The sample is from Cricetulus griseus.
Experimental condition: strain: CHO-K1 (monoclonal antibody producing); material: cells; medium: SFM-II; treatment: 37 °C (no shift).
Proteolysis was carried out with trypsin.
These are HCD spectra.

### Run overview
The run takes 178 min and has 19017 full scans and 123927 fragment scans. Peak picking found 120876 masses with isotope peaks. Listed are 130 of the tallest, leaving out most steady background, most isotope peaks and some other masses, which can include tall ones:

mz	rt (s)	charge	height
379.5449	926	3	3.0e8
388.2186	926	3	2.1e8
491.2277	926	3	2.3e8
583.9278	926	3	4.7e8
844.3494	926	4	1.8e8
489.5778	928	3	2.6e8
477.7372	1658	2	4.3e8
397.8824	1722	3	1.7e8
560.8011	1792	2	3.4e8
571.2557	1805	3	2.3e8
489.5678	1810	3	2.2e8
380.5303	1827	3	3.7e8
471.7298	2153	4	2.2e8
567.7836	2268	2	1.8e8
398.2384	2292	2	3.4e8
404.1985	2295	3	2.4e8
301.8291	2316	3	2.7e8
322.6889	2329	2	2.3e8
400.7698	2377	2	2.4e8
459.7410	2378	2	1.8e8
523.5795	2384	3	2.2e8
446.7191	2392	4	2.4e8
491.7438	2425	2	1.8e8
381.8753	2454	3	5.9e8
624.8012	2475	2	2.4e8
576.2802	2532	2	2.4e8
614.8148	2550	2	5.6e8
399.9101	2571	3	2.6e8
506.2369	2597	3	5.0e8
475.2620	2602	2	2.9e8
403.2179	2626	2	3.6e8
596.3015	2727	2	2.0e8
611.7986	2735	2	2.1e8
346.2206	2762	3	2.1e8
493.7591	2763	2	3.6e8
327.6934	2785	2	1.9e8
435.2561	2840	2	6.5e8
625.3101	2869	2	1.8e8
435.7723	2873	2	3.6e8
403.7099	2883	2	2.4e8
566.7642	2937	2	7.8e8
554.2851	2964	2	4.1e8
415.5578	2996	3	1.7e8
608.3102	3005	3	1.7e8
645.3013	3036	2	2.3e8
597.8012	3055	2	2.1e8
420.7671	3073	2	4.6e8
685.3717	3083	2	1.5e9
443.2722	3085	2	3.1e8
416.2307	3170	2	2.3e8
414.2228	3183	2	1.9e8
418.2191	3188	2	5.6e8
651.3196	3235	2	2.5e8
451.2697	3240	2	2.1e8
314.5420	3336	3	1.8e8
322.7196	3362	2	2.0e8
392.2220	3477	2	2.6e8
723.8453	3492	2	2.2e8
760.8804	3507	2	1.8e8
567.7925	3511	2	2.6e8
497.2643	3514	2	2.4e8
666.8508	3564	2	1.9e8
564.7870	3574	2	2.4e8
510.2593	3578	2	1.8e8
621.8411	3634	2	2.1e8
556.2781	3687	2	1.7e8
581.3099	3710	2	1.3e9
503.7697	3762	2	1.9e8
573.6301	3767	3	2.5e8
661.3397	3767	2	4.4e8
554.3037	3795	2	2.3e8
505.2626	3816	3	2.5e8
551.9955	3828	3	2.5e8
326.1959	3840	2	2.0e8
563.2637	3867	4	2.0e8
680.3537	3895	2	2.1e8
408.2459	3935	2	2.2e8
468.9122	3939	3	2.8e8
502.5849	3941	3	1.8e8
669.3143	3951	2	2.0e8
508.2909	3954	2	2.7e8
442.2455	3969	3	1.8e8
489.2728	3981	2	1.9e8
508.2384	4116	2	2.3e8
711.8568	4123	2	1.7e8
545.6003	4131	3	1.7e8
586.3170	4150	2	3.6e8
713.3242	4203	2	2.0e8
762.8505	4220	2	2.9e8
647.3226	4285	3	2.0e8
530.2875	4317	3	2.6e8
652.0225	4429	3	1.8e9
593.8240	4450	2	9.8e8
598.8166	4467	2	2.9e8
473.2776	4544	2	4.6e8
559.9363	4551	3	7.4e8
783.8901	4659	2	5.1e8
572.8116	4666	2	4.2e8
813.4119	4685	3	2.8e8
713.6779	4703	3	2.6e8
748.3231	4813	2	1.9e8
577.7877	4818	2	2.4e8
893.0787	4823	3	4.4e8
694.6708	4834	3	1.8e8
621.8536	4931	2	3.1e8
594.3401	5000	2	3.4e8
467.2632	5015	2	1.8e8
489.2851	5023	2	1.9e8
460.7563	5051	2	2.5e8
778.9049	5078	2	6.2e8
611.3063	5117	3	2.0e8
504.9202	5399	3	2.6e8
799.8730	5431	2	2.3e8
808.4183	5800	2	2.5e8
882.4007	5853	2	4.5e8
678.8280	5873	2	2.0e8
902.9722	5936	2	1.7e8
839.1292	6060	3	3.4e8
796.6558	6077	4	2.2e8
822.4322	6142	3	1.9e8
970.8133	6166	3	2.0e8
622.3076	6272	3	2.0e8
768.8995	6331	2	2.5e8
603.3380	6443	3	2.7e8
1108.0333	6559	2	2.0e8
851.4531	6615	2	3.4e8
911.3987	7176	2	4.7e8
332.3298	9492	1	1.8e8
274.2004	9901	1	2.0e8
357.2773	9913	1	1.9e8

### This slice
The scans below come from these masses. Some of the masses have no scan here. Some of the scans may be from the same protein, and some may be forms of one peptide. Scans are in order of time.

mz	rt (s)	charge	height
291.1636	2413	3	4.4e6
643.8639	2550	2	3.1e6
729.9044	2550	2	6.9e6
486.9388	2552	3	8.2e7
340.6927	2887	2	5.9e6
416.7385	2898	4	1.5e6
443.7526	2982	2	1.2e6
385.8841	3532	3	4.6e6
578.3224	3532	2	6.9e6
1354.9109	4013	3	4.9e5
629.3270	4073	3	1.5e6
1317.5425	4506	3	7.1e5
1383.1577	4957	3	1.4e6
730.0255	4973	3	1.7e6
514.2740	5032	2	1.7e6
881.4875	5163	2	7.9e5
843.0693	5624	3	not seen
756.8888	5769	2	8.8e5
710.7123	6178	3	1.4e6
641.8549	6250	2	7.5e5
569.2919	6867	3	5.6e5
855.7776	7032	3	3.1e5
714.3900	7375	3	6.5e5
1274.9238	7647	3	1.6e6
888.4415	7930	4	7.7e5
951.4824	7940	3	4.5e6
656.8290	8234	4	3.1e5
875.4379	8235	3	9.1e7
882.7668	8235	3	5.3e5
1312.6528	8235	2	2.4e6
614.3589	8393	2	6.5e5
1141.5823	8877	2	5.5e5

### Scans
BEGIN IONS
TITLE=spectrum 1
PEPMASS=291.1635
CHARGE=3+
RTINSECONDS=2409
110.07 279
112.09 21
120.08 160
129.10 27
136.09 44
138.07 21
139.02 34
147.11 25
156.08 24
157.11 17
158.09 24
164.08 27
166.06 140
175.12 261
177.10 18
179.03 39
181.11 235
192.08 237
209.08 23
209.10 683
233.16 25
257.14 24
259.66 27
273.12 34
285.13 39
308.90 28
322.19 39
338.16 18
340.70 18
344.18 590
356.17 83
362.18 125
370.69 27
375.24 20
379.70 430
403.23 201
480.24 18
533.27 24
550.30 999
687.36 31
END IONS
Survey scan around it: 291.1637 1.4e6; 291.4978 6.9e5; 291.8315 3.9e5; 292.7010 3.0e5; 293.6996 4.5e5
Putative peptide: IAHFLDR 99%
From: Eukaryotic translation initiation factor 3 subunit E (Eif3e, A0A8C2LQW5)
Peaks accounted for: y4 (550.30); internal-AH (209.10); y5^2+ (344.18); y6^2+ (379.70); immonium H (110.07); y1 (175.12); internal-AH-28 (181.11); y3 (403.23); immonium F (120.08); internal-AHF (356.17); internal-HF (285.13); b3 (322.19); y2-17 (273.12); y5 (687.36); y6-18^2+ (370.69); y1-17 (158.09); internal-HF-28 (257.14); y4-17 (533.27); immonium R-17 (112.09); y1-18 (157.11)

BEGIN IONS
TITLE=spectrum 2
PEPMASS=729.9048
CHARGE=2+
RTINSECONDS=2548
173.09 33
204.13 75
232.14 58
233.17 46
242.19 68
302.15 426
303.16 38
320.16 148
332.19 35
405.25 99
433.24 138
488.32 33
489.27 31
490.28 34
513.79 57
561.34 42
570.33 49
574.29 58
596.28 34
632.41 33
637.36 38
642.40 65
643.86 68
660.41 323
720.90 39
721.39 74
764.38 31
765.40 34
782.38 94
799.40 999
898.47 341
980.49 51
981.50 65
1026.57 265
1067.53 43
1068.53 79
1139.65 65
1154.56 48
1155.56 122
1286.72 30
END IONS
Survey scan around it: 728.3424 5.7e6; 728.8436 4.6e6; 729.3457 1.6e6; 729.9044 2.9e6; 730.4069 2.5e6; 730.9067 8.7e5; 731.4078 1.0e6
Putative peptide: ATFIKVPQNQQGK 99%
From: Nucleolin (Ncl, A0A8C2QPD9)
Peaks accounted for: y7 (799.40); b3-18 (302.15); y8 (898.47); b6 (660.41); y9 (1026.57); b3 (320.16); b4 (433.24); a4 (405.25); y7-17 (782.38); y2 (204.13); prec-17^2+ (721.39); internal-IK (242.19); y11^2+ (643.86); b6-18 (642.40); y10 (1139.65); y5 (574.29); y9^2+ (513.79); y10^2+ (570.33); b5 (561.34); prec-18^2+ (720.90); y3 (332.19); internal-PQNQQ (596.28); b2 (173.09); internal-FIKV (488.32); a6 (632.41); y11 (1286.72)

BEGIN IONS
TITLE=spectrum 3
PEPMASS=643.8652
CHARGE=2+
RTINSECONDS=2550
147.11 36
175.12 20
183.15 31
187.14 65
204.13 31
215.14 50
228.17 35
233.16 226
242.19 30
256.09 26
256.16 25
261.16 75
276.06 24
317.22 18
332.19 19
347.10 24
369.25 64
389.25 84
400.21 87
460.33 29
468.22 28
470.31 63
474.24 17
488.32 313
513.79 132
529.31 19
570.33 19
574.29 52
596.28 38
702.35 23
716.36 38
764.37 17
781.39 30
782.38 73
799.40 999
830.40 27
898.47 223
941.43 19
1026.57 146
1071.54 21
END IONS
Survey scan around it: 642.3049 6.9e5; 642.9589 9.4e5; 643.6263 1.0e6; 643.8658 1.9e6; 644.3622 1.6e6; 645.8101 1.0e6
Relative to scan 2, this peptide measures about 172.08 Da lighter. The two peak together, so the shorter may have broken off the longer in the ion source. Recurring here: that scan's y2, y3, y5, y7, y8, y9, y9^2+ and y10^2+. Shifted by that mass: scan 2's b4 to 261.16 (b2 here), b5 to 389.25 (b3 here), b6 to 488.32 (b4 here).
Putative peptide: FIKVPQNQQGK 99%
From: Nucleolin (Ncl, A0A8C2QPD9)
Peaks accounted for: y7 (799.40); b4 (488.32); a2 (233.16); y8 (898.47); y9 (1026.57); y9^2+ (513.79); y7^2+ (400.21); b3 (389.25); b2 (261.16); y7-17 (782.38); b4-18 (470.31); y5 (574.29); internal-PQNQQ (596.28); y1 (147.11); internal-KV (228.17); y2 (204.13); internal-IK (242.19); a4 (460.33); internal-PQNQ (468.22); y6 (702.35); y10^2+ (570.33); y3 (332.19)

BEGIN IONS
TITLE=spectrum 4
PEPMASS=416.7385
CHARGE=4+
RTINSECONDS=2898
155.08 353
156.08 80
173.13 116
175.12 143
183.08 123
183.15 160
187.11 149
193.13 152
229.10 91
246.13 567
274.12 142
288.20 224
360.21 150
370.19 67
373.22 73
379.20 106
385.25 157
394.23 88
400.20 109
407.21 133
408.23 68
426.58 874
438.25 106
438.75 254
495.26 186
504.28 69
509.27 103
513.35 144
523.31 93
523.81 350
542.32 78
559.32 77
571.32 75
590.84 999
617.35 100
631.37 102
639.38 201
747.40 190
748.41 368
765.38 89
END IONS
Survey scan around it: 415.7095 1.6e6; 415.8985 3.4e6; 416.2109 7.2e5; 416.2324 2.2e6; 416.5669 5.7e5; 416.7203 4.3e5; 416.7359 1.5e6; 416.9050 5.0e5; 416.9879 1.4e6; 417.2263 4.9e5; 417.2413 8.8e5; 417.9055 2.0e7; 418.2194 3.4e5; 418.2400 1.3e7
Putative peptide: unassigned

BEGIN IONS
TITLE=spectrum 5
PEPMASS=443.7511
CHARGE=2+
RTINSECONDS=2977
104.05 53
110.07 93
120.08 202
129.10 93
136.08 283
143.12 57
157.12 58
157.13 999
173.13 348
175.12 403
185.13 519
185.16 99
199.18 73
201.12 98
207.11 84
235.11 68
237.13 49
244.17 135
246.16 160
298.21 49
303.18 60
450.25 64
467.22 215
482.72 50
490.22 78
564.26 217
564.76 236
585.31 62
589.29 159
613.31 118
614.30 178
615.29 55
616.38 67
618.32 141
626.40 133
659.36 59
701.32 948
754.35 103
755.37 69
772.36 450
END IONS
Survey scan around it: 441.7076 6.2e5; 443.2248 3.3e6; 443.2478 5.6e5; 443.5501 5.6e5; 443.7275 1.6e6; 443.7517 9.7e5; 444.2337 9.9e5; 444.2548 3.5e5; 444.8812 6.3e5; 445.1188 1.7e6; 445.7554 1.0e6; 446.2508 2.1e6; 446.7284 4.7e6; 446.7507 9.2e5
Putative peptide: ALLVEDAR 98%
From: FAST kinase domain-containing protein 4 (Tbrg4, G3HMC7)
Peaks accounted for: a2 (157.13); b2 (185.13); y1 (175.12); y2 (246.16); y5 (589.29); y4 (490.22)

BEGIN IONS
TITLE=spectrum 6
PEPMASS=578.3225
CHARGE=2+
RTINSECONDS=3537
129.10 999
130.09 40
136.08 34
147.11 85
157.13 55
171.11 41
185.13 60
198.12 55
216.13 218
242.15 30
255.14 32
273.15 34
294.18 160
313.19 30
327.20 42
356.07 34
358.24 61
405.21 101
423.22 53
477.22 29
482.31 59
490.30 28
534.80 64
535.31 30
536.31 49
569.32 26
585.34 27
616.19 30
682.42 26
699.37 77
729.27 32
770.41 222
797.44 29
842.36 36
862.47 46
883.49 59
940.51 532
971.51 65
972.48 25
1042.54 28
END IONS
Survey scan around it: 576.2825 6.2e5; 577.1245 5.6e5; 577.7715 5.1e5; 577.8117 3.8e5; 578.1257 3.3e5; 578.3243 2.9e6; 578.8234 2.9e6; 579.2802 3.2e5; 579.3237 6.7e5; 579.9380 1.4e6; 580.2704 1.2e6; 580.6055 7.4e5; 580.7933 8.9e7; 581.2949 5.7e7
Putative peptide: SKGIAYIEFK 99%
From: Nucleolin (Ncl, A0A8C2QPD9)
Peaks accounted for: y1-18 (129.10); y8 (940.51); y6 (770.41); b2 (216.13); y2 (294.18); y3-18 (405.21); y1 (147.11); y5 (699.37); y9^2+ (534.80); internal-IA (185.13); y7 (883.49); b2-18 (198.12); internal-IA-28 (157.13); y3 (423.22); y4 (536.31); b8 (862.47); internal-GI (171.11); y1-17 (130.09); b3 (273.15); immonium Y (136.08); b3-18 (255.14); internal-GIA (242.15); prec-18^2+ (569.32)

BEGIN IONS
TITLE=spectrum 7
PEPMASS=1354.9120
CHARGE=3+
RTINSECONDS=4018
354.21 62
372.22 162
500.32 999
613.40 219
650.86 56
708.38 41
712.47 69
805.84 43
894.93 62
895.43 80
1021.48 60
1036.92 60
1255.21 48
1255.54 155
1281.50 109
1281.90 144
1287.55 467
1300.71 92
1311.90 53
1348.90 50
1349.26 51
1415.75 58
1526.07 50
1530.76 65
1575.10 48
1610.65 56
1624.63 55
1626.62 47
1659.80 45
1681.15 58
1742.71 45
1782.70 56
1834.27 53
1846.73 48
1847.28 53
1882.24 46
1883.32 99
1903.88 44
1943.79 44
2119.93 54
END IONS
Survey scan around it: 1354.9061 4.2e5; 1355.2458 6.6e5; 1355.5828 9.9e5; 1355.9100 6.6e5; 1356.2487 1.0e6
Putative peptide: MAPPPKEVEEDSEDEEMSEDEEDDSSGEEVVIPQKK 90%
From: Nucleolin (Ncl, A0A8C2QPD9)
Peaks accounted for: y4 (500.32); y34^3+ (1287.55); y5 (613.40); y33^3+ iso1 (1255.54); y12 (1300.71); y16^2+ iso1 (895.43); y6 (712.47); y14 (1530.76); internal-PQK (354.21); y16^2+ (894.93); y13 (1415.75); y12^2+ (650.86); y19 (2119.93); prec-17^3+ (1349.26); prec-18^3+ (1348.90); y33^3+ (1255.21); b29^2+ (1626.62); y15 (1659.80); b17 (1943.79); y17 (1903.88); y13^2+ (708.38)

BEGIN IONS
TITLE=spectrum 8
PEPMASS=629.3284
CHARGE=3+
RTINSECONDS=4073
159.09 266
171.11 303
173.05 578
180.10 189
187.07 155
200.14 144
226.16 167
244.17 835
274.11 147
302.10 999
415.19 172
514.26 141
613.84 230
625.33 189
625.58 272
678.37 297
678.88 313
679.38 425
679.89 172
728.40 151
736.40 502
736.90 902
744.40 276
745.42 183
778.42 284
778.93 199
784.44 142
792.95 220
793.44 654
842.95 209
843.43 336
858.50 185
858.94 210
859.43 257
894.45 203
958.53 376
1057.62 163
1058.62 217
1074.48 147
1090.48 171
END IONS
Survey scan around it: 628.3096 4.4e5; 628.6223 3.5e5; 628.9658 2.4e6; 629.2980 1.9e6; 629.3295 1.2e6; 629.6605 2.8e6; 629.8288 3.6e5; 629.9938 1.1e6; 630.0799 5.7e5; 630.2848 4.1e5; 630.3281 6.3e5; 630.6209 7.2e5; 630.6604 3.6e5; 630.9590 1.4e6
Putative peptide: DGEIDGNKVTLDWAKPK 99%
From: Nucleolin (Ncl, A0A8C2QPD9)
Peaks accounted for: b3 (302.10); y2 (244.17); b2 (173.05); y13^2+ (736.40); y12^2+ iso1 (679.38); y8 (958.53); y12^2+ (678.88); y6 (744.40); immonium W (159.09); y14^2+ (792.95); b4 (415.19); y2-18 (226.16); y9 (1057.62); internal-GE (187.07); a3 (274.11); internal-AK (200.14); y14-17^2+ (784.44)

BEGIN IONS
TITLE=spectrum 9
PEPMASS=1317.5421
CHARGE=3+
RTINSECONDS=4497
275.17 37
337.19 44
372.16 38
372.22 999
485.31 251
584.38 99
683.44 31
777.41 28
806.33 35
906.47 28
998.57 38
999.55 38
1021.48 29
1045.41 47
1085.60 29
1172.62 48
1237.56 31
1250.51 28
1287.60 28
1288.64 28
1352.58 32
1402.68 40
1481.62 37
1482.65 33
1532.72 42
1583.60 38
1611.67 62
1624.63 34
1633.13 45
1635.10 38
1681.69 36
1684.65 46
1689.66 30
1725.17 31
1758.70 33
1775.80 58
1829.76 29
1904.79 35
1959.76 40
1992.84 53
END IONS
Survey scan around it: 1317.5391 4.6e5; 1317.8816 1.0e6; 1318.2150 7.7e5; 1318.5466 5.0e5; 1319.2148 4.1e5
Putative peptide: M(ox)APPPKEVEEDSEDEEMSEDEEDDSSGEEVVIPQK 60%; MAPPPKEVEEDSEDEEM(ox)SEDEEDDSSGEEVVIPQK 30%
These differ only in where the modification sits.
From: Nucleolin (Ncl, A0A8C2QPD9)
Peaks accounted for, taking the likeliest candidate: y3 (372.22); y4 (485.31); y5 (584.38); y16 (1775.80); y11 (1172.62); y13 (1402.68); b17 (1959.76); y9 (998.57); y2 (275.17); b15-18 (1681.69); y17 (1904.79); y6 (683.44); b31-17^2+ (1725.17); y10 (1085.60); b33-18^2+ (1829.76)

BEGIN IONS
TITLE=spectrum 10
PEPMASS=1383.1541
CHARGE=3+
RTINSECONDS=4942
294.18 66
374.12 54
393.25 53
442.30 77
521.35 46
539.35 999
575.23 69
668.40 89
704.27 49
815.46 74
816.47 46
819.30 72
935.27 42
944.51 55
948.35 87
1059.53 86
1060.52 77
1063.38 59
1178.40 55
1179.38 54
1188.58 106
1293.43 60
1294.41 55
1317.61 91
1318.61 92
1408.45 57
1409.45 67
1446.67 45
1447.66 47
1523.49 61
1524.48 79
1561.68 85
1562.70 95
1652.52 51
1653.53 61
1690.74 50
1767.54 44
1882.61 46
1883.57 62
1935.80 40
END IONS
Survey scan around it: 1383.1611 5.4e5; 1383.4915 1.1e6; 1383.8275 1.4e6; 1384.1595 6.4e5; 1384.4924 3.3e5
Putative peptide: KEDSDEDEDDDDDEDDSDEDEEDEEEDEFEPPVVK 99%
From: a variant or close relative of Nucleolin (Ncl, A0A8C2QPD9)
Peaks accounted for: y5 (539.35); y10 (1188.58); y11 iso1 (1318.61); y11 (1317.61); y6 (668.40); b8 (948.35); y9 (1059.53); y13 (1561.68); y4 (442.30); y7 (815.46); b7 (819.30); b5 (575.23); b12 iso1 (1409.45); internal-PPV (294.18); b13 (1523.49); b14 iso1 (1653.53); b11 (1293.43); b9 (1063.38); b12 (1408.45); b10 (1178.40); y8 (944.51); internal-EDE (374.12); internal-PPVV (393.25); b14 (1652.52); y14 (1690.74); b6 (704.27); y12 (1446.67); b15 (1767.54)

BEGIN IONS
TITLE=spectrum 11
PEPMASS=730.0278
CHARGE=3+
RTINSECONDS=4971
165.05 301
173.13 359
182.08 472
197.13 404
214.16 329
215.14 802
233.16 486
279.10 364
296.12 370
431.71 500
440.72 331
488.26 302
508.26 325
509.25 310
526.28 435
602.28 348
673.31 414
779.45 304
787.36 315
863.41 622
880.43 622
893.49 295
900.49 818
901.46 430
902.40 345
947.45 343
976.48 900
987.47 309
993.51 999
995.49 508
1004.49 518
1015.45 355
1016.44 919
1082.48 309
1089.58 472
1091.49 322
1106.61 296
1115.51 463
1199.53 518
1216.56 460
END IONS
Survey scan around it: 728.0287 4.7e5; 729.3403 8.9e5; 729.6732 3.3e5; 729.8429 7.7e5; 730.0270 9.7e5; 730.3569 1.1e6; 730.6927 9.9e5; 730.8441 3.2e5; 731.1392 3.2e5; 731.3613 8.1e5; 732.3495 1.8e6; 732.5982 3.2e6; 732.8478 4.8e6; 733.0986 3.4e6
Putative peptide: QLFHPEQLITGKEDAANNY 90%
From: Tubulin alpha-1B chain (TUBA1B, P68361) (or a close relative)
Peaks accounted for: b8 (993.51); b8-17 (976.48); internal-IT (215.14); b7-17 (863.41); b7 (880.43); b18-17^2+ (995.49); b7-18^2+ (431.71); y1 (182.08); b9-17 (1089.58); b4 (526.28); internal-IT-18 (197.13); y2 (296.12); y2-17 (279.10); b7^2+ (440.72); a2 (214.16); b4-18 (508.26); b4-17 (509.25); y10 (1082.48); b8-18^2+ (488.26); b9 (1106.61)

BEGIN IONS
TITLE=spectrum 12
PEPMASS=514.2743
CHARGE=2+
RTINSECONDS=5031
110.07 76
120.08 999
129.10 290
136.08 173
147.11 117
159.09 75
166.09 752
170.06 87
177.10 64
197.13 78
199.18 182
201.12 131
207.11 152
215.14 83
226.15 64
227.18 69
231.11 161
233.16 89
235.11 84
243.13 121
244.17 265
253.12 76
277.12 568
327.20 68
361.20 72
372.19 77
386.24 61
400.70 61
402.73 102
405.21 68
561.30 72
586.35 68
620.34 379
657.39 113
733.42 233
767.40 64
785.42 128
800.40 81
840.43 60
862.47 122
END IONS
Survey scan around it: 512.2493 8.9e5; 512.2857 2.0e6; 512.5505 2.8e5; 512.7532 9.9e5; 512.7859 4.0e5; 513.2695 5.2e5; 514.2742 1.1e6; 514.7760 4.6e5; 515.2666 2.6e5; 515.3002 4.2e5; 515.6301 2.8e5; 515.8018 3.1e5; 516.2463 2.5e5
Putative peptide: SKGIAYIEF 98%
From: Nucleolin (Ncl, A0A8C2QPD9)
Peaks accounted for: immonium F (120.08); y1 (166.09); y2-18 (277.12); b6 (620.34); b7 (733.42); immonium Y (136.08); internal-AY-28 (207.11); b8 (862.47); internal-IE (243.13); internal-AY (235.11); internal-IE-28 (215.14); internal-GIAY (405.21); b4 (386.24)

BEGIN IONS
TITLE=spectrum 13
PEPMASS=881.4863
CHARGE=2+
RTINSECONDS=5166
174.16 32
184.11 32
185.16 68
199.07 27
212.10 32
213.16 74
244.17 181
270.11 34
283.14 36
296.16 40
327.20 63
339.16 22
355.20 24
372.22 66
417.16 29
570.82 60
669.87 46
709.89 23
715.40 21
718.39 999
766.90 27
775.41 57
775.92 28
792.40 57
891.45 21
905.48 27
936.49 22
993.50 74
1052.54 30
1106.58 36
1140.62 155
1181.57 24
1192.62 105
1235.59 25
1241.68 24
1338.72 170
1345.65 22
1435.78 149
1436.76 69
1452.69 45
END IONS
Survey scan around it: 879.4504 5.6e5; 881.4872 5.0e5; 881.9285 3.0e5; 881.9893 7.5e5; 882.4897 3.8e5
Putative peptide: LVNPPTPSQLQTLEPK 90%
From: Acyl-coenzyme A thioesterase 8 (LOC100761464, A0A8C2QIH6)
Peaks accounted for: y13^2+ (718.39); y2 (244.17); y12 (1338.72); y10 (1140.62); y13 (1435.78); b2 (213.16); a2 (185.16); b3 (327.20); y10^2+ (570.82); y14^2+ (775.41); y12^2+ (669.87); internal-PPT (296.16); internal-NP-28 (184.11); internal-NP (212.10); y14-17^2+ (766.90); y3-18 (355.20); y11 (1241.68); y6 (715.40)

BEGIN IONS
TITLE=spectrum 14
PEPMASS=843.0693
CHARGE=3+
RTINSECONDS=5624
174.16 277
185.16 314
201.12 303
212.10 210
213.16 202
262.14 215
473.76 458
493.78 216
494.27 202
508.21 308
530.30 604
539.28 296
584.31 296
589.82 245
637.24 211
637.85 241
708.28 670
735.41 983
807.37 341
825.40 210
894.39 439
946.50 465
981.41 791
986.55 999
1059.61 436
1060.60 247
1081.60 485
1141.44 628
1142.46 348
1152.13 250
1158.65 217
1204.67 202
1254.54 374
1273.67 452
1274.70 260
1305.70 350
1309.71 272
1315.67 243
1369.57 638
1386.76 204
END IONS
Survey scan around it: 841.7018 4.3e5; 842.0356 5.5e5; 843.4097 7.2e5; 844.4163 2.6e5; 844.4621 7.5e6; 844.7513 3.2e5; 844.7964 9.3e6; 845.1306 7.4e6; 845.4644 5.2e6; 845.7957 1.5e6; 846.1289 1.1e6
Putative peptide: IVSGHLQPNLVDLC(cam)SSVAEMDDK 90%
From: Nuclear pore complex protein Nup93 (Nup93, A0A8C2MRW7)
Peaks accounted for: b7 (735.41); y9 (981.41); y6 (708.28); y12 (1369.57); y10 (1141.44); b10^2+ (530.30); b9 (946.50); b9^2+ (473.76); b12 (1273.67); y8 (894.39); b10 (1059.61); y11 (1254.54); a2 (185.16); y4 (508.21); internal-PNLVD (539.28); b11 (1158.65); y2 (262.14); y5 (637.24); internal-PN (212.10); b13 (1386.76); b5 (494.27); b2 (213.16)

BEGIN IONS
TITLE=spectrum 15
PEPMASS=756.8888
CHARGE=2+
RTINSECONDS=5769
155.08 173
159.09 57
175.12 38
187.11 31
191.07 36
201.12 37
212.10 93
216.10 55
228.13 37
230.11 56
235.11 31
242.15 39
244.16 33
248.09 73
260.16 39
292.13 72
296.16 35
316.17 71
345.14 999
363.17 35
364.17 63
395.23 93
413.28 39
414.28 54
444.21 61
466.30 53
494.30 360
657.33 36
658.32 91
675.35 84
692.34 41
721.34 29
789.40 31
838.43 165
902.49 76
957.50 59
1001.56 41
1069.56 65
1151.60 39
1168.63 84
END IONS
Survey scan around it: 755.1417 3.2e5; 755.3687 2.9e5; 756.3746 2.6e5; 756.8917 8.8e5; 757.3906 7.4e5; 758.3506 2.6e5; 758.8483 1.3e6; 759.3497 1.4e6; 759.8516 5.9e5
Putative peptide: VGINYQPPTVVPGGD 90%
From: Tubulin alpha-1B chain (TUBA1B, P68361) (or a close relative)
Peaks accounted for: y4 (345.14); internal-PPTVV (494.30); internal-PG (155.08); y9 (838.43); internal-PPTV (395.23); internal-PGG (212.10); b6-17 (658.32); b6 (675.35); b11 (1168.63); y3 (248.09); internal-YQ (292.13); b10 (1069.56); y5 (444.21); b11-17 (1151.60); internal-IN (228.13); internal-TV (201.12); b6-18 (657.33); y2 (191.07); internal-PPT (296.16)

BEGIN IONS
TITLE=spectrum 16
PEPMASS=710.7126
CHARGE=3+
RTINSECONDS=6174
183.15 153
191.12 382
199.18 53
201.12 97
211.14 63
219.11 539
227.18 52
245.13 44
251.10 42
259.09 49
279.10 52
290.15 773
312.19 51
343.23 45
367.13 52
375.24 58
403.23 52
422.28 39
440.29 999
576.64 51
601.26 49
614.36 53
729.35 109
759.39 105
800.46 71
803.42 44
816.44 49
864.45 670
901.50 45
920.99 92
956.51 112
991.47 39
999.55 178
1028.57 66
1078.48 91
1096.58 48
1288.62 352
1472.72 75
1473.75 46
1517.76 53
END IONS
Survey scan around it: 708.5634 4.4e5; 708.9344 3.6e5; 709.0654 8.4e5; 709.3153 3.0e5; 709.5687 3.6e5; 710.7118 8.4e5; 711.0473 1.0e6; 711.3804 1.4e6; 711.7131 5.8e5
Putative peptide: AFALPISGMDKPVFTDPPVK 90%
From: Peptidyl-prolyl cis-trans isomerase (Pin4, A0A061HZ94)
Peaks accounted for: y4 (440.29); b3 (290.15); y16^2+ (864.45); b2 (219.11); a2 (191.12); y9 (999.55); internal-LP-28 (183.15); y18^2+ (956.51); y14^2+ (759.39); internal-IS (201.12); y17^2+ (920.99); internal-LP (211.14); a4 (375.24); y14 (1517.76); b4 (403.23); internal-PISGMD (601.26); y3 (343.23); y7 (803.42); y4-18 (422.28)

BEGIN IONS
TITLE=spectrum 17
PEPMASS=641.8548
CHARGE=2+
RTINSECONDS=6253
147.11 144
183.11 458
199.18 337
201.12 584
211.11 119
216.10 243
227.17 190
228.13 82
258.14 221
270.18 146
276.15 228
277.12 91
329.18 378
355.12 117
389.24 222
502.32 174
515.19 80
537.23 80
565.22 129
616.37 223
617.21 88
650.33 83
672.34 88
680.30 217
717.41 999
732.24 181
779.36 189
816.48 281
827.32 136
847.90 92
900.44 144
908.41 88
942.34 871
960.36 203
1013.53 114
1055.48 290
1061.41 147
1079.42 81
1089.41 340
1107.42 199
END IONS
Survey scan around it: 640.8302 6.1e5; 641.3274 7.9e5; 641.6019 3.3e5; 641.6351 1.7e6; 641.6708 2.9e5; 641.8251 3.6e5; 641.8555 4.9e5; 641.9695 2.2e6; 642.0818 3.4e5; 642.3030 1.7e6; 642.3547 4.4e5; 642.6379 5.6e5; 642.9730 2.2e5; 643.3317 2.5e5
Putative peptide: GVLLDLAYAYGK 90%
From: FAST kinase domain-containing protein 4 (Tbrg4, G3HMC7)
Peaks accounted for: b3 (270.18); y1 (147.11); y9 (1013.53); y6 (672.34)

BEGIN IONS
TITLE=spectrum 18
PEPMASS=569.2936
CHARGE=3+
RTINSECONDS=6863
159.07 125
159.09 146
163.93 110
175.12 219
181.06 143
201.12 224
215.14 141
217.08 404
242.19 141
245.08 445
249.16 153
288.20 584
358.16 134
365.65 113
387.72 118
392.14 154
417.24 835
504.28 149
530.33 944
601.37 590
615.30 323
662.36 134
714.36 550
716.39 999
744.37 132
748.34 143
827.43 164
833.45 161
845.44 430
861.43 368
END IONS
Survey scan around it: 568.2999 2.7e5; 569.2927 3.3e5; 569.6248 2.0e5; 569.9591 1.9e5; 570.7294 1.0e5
Putative peptide: DELKEVFEDALEIR 99%
From: Nucleolin (Ncl, A0A8C2QPD9)
Peaks accounted for: y6 (716.39); y4 (530.33); y3 (417.24); y5 (601.37); y2 (288.20); b6 (714.36); b2 (245.08); y7 (845.44); a2 (217.08); b7 (861.43); b5 (615.30); y1 (175.12); y7-18 (827.43); internal-FED (392.14); internal-KEVF (504.28); internal-LK (242.19); b3 (358.16)

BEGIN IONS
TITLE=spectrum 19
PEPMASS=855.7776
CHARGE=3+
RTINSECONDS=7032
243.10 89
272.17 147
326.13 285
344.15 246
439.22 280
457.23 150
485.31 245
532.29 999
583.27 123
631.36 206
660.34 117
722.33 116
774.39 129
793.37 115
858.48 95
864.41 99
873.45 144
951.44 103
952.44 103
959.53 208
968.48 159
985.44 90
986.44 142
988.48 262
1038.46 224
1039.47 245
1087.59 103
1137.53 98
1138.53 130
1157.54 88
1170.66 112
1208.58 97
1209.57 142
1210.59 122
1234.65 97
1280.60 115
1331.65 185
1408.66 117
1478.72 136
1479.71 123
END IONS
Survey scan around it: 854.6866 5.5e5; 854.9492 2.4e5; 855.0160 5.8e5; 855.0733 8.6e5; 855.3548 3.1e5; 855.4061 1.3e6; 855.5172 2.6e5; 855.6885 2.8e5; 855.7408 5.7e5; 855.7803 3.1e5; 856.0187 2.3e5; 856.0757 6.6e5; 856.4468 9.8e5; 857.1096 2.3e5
Putative peptide: RFDGALNVDLTEFQTNLVPYPR 99%
From: Tubulin alpha-1B chain (TUBA1B, P68361) (or a close relative)
Peaks accounted for: y4 (532.29); b9 (988.48); y8 (959.53); y5 (631.36); b12 (1331.65); y2 (272.17); b8 (873.45); b13 (1478.72); b7 (774.39); b6 (660.34); y9 (1087.59); y10 (1234.65); y7 (858.48)

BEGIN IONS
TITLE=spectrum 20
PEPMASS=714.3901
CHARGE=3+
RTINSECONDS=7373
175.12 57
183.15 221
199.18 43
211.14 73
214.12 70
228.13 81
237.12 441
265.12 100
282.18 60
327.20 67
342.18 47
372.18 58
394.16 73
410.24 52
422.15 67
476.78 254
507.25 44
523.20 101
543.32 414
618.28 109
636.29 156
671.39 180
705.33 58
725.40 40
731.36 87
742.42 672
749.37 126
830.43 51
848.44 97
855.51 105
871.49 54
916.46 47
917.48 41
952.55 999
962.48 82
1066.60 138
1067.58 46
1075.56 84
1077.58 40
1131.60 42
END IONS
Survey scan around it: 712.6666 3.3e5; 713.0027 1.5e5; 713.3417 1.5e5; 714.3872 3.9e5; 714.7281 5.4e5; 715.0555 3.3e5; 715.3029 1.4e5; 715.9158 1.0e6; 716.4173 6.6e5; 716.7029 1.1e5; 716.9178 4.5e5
Putative peptide: TYEELLVNLNPIAQPLASR 99%
From: H/ACA ribonucleoprotein complex subunit 2 (Nhp2, G3H2E1)
Peaks accounted for: y9 (952.55); y7 (742.42); a2 (237.12); y5 (543.32); y9^2+ (476.78); internal-PI-28 (183.15); y6 (671.39); b5 (636.29); y10 (1066.60); b6 (749.37); b5-18 (618.28); y8 (855.51); b4 (523.20); b2 (265.12); b7 (848.44); b6-18 (731.36); b9 (1075.56); b8 (962.48); internal-NL (228.13); b3 (394.16); internal-PI (211.14); internal-VN (214.12); internal-LVN (327.20); internal-PIA (282.18); internal-EEL (372.18); y1 (175.12); b7-18 (830.43); internal-NLN (342.18); y7-17 (725.40)

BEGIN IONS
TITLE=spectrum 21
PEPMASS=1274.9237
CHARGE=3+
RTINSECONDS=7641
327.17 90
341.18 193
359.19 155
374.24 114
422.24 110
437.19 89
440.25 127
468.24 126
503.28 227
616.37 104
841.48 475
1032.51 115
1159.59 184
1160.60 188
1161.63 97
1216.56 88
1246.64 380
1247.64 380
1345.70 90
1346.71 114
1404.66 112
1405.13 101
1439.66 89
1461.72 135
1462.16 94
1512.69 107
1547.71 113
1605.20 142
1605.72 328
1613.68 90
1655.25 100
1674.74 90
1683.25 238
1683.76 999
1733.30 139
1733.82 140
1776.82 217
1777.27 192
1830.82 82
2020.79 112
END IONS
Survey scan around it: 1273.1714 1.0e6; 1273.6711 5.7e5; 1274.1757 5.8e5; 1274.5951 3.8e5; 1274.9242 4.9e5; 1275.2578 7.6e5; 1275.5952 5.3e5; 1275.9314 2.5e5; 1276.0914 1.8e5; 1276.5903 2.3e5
Putative peptide: unknown

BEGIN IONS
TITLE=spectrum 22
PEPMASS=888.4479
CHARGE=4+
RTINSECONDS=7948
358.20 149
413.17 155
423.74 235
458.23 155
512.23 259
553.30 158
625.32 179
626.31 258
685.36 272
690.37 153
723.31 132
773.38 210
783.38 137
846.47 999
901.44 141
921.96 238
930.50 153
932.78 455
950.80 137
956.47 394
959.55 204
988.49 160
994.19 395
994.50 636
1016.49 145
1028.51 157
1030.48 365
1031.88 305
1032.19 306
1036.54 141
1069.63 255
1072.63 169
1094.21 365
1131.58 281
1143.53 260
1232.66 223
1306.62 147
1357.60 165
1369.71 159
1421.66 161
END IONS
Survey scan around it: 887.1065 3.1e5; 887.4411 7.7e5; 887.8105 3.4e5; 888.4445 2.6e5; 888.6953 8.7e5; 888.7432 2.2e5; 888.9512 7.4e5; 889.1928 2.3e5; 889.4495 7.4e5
Putative peptide: GTLDALLAGERDPWNVSSEGIHTVDQVLSEVSR 90%
From: EEF1A lysine methyltransferase 4 (LOC100771038, G3I315)
Peaks accounted for: y25^3+ (932.78); y26^3+ (956.47); y28^3+ (1031.88); y10 (1131.58); y12^2+ (685.36); y17^2+ (921.96); y11 (1232.66); y12 (1369.71); b6-18 (553.30); y19^2+ (1028.51); b5 (458.23); y6 (690.37)

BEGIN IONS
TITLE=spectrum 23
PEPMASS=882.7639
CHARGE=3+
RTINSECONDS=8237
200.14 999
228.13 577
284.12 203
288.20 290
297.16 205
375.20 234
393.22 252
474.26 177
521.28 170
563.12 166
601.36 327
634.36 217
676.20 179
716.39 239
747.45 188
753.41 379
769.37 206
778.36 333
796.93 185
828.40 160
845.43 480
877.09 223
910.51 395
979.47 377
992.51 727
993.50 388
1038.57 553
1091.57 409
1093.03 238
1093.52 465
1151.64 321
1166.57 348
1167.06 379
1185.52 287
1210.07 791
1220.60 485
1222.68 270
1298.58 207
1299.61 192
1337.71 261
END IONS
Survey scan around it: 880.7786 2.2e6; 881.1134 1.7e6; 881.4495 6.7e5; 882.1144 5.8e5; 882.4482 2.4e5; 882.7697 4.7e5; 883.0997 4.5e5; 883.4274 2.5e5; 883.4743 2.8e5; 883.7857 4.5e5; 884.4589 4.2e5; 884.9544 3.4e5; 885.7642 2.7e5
Relative to scan 18, this peptide measures about 940.41 Da heavier. Shared peaks include scan 18's y2, y5, y6 and y7. Shifted by that mass: scan 18's b3 to 1298.58 (b11 here).
Putative peptide: NLSFNITEDELKEVFEDALEIR with a sodium ion in place of a proton (+21.982 Da) (unlocalised) 90%
From: Nucleolin (Ncl, A0A8C2QPD9)
Peaks accounted for: a2 (200.14); y20^2+ (1210.07); y8 (992.51); b2 (228.13); y10 (1220.60); y7 (845.43); y9 (1091.57); y16^2+ (979.47); y19^2+ (1166.57); b13^2+ (778.36); y5 (601.36); y2 (288.20); b10 (1185.52); y6 (716.39); y18^2+ (1093.03); internal-FNI (375.20); prec-17^3+ (877.09); b11 (1298.58); b13-18^2+ (769.37); b3-18 (297.16); y7-17 (828.40)

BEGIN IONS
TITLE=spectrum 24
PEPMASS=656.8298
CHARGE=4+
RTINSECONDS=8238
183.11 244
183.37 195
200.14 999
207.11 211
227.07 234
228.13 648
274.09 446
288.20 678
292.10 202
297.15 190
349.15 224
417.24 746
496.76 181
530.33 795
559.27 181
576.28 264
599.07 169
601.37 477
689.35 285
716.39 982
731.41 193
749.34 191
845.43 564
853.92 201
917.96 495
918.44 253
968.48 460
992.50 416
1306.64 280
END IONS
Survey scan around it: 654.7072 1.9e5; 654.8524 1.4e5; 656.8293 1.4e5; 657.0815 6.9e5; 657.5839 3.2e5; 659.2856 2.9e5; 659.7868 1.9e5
Relative to scan 23, the neutral mass is about 21.98 Da lighter. The peaks in common include scan 23's b2, y2, y5, y6, y7 and y8. Shifted by that mass, divided by the ion's charge: that scan's y16^2+ to 968.48.
Putative peptide: NLSFNITEDELKEVFEDALEIR 99%
From: Nucleolin (Ncl, A0A8C2QPD9)
Peaks accounted for: a2 (200.14); y6 (716.39); y4 (530.33); y3 (417.24); y2 (288.20); b2 (228.13); y7 (845.43); y15^2+ (917.96); y5 (601.37); y16^2+ (968.48); y8 (992.50); b6 (689.35); b5 (576.28); internal-SFN (349.15); y12^2+ (731.41); b3-18 (297.15); y8^2+ (496.76)

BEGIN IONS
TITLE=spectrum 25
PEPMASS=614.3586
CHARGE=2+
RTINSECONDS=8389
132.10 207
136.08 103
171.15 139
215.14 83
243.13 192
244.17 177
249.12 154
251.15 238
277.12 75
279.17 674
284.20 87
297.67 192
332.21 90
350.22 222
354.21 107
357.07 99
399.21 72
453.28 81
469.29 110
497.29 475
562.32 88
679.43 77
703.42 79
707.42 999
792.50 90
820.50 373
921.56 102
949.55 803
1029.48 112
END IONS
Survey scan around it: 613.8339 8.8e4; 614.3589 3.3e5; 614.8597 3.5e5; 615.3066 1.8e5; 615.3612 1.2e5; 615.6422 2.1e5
Putative peptide: HLVFPLLEFL 99%
From: Eukaryotic translation initiation factor 3 subunit E (Eif3e, A0A8C2LQW5)
Peaks accounted for: b6 (707.42); b8 (949.55); y2 (279.17); b4 (497.29); b7 (820.50); b2 (251.15); b3 (350.22); y1 (132.10); internal-LE (243.13); b5^2+ (297.67); internal-EF-28 (249.12); a4 (469.29); b6^2+ (354.21); a8 (921.56); b3-18 (332.21); a6 (679.43); internal-EF (277.12)

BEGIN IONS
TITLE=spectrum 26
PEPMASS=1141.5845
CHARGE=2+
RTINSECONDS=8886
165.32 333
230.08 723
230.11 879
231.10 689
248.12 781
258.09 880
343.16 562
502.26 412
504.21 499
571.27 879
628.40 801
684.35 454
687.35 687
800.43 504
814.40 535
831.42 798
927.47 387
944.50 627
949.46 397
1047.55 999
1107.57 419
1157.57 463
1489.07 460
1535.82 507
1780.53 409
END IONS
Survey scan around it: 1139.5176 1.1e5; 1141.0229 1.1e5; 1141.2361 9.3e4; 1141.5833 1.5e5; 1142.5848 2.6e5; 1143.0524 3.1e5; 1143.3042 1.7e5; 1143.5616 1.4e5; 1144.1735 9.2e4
Putative peptide: DNIIDLFLYQPQYLNAIQT 99%
From: Eukaryotic translation initiation factor 3 subunit E (Eif3e, A0A8C2LQW5)
Peaks accounted for: y9 (1047.55); y2-18 (230.11); b5 (571.27); b7 (831.42); y2 (248.12); b2 (230.08); y2-17 (231.10); internal-PQYLNA (687.35); b8 (944.50); b3 (343.16); b7-17 (814.40); b6 (684.35); b9 (1107.57); internal-LYQP (502.26); b8-17 (927.47)

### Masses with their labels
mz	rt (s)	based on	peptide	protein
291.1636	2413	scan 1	IAHFLDR	Eif3e
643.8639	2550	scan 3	FIKVPQNQQGK	Ncl
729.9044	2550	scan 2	ATFIKVPQNQQGK	Ncl
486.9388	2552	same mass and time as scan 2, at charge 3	ATFIKVPQNQQGK	Ncl
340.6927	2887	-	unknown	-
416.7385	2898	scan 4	unknown	-
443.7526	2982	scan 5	ALLVEDAR	Tbrg4
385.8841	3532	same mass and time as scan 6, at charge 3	SKGIAYIEFK	Ncl
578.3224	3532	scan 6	SKGIAYIEFK	Ncl
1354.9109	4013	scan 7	MAPPPKEVEEDSEDEEMSEDEEDDSSGEEVVIPQKK	Ncl
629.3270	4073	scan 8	DGEIDGNKVTLDWAKPK	Ncl
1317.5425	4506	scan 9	M(ox)APPPKEVEEDSEDEEMSEDEEDDSSGEEVVIPQK (site uncertain)	Ncl
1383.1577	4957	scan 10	KEDSDEDEDDDDDEDDSDEDEEDEEEDEFEPPVVK	a variant or close relative of Ncl
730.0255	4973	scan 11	QLFHPEQLITGKEDAANNY	TUBA1B (or a close relative)
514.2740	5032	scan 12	SKGIAYIEF	Ncl
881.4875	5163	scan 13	LVNPPTPSQLQTLEPK	Acyl-coenzyme A thioesterase 8 (A0A8C2QIH6)
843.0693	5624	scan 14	IVSGHLQPNLVDLC(cam)SSVAEMDDK	Nup93
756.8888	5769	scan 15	VGINYQPPTVVPGGD	TUBA1B (or a close relative)
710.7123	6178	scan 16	AFALPISGMDKPVFTDPPVK	Pin4
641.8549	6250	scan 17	GVLLDLAYAYGK	Tbrg4
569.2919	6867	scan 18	DELKEVFEDALEIR	Ncl
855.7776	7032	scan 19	RFDGALNVDLTEFQTNLVPYPR	TUBA1B (or a close relative)
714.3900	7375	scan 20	TYEELLVNLNPIAQPLASR	Nhp2
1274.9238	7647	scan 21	unknown	-
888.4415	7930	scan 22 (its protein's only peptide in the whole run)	GTLDALLAGERDPWNVSSEGIHTVDQVLSEVSR	EEF1A lysine methyltransferase 4 (G3I315) (rests on one peptide)
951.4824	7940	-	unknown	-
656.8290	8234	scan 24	NLSFNITEDELKEVFEDALEIR	Ncl
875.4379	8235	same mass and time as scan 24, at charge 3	NLSFNITEDELKEVFEDALEIR	Ncl
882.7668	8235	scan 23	NLSFNITEDELKEVFEDALEIR with a sodium ion in place of a proton (+21.982 Da); the site is not settled	Ncl
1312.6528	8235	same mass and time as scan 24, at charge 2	NLSFNITEDELKEVFEDALEIR	Ncl
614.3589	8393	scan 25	HLVFPLLEFL	Eif3e
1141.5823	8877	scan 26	DNIIDLFLYQPQYLNAIQT	Eif3e

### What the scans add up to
- Scans 1, 25 and 26: 3 peptides of Eukaryotic translation initiation factor 3 subunit E (Eif3e, A0A8C2LQW5). These scans cover residues 10-26 and 230-248 of its 445 residues.
- Scans 2, 3, 6, 7, 8, 9, 10, 12, 18, 23 and 24: 10 peptides of Nucleolin (Ncl, A0A8C2QPD9) or of its close relatives.
- Scans 5 and 17: 2 peptides of FAST kinase domain-containing protein 4 (Tbrg4, G3HMC7). These scans cover residues 117-124 and 291-302 of its 629 residues.
- Scans 11, 15 and 19: 3 peptides of Tubulin alpha-1B chain (TUBA1B, P68361). These scans cover residues 85-103, 243-264 and 353-367 of its 451 residues. Each could also come from a close relative.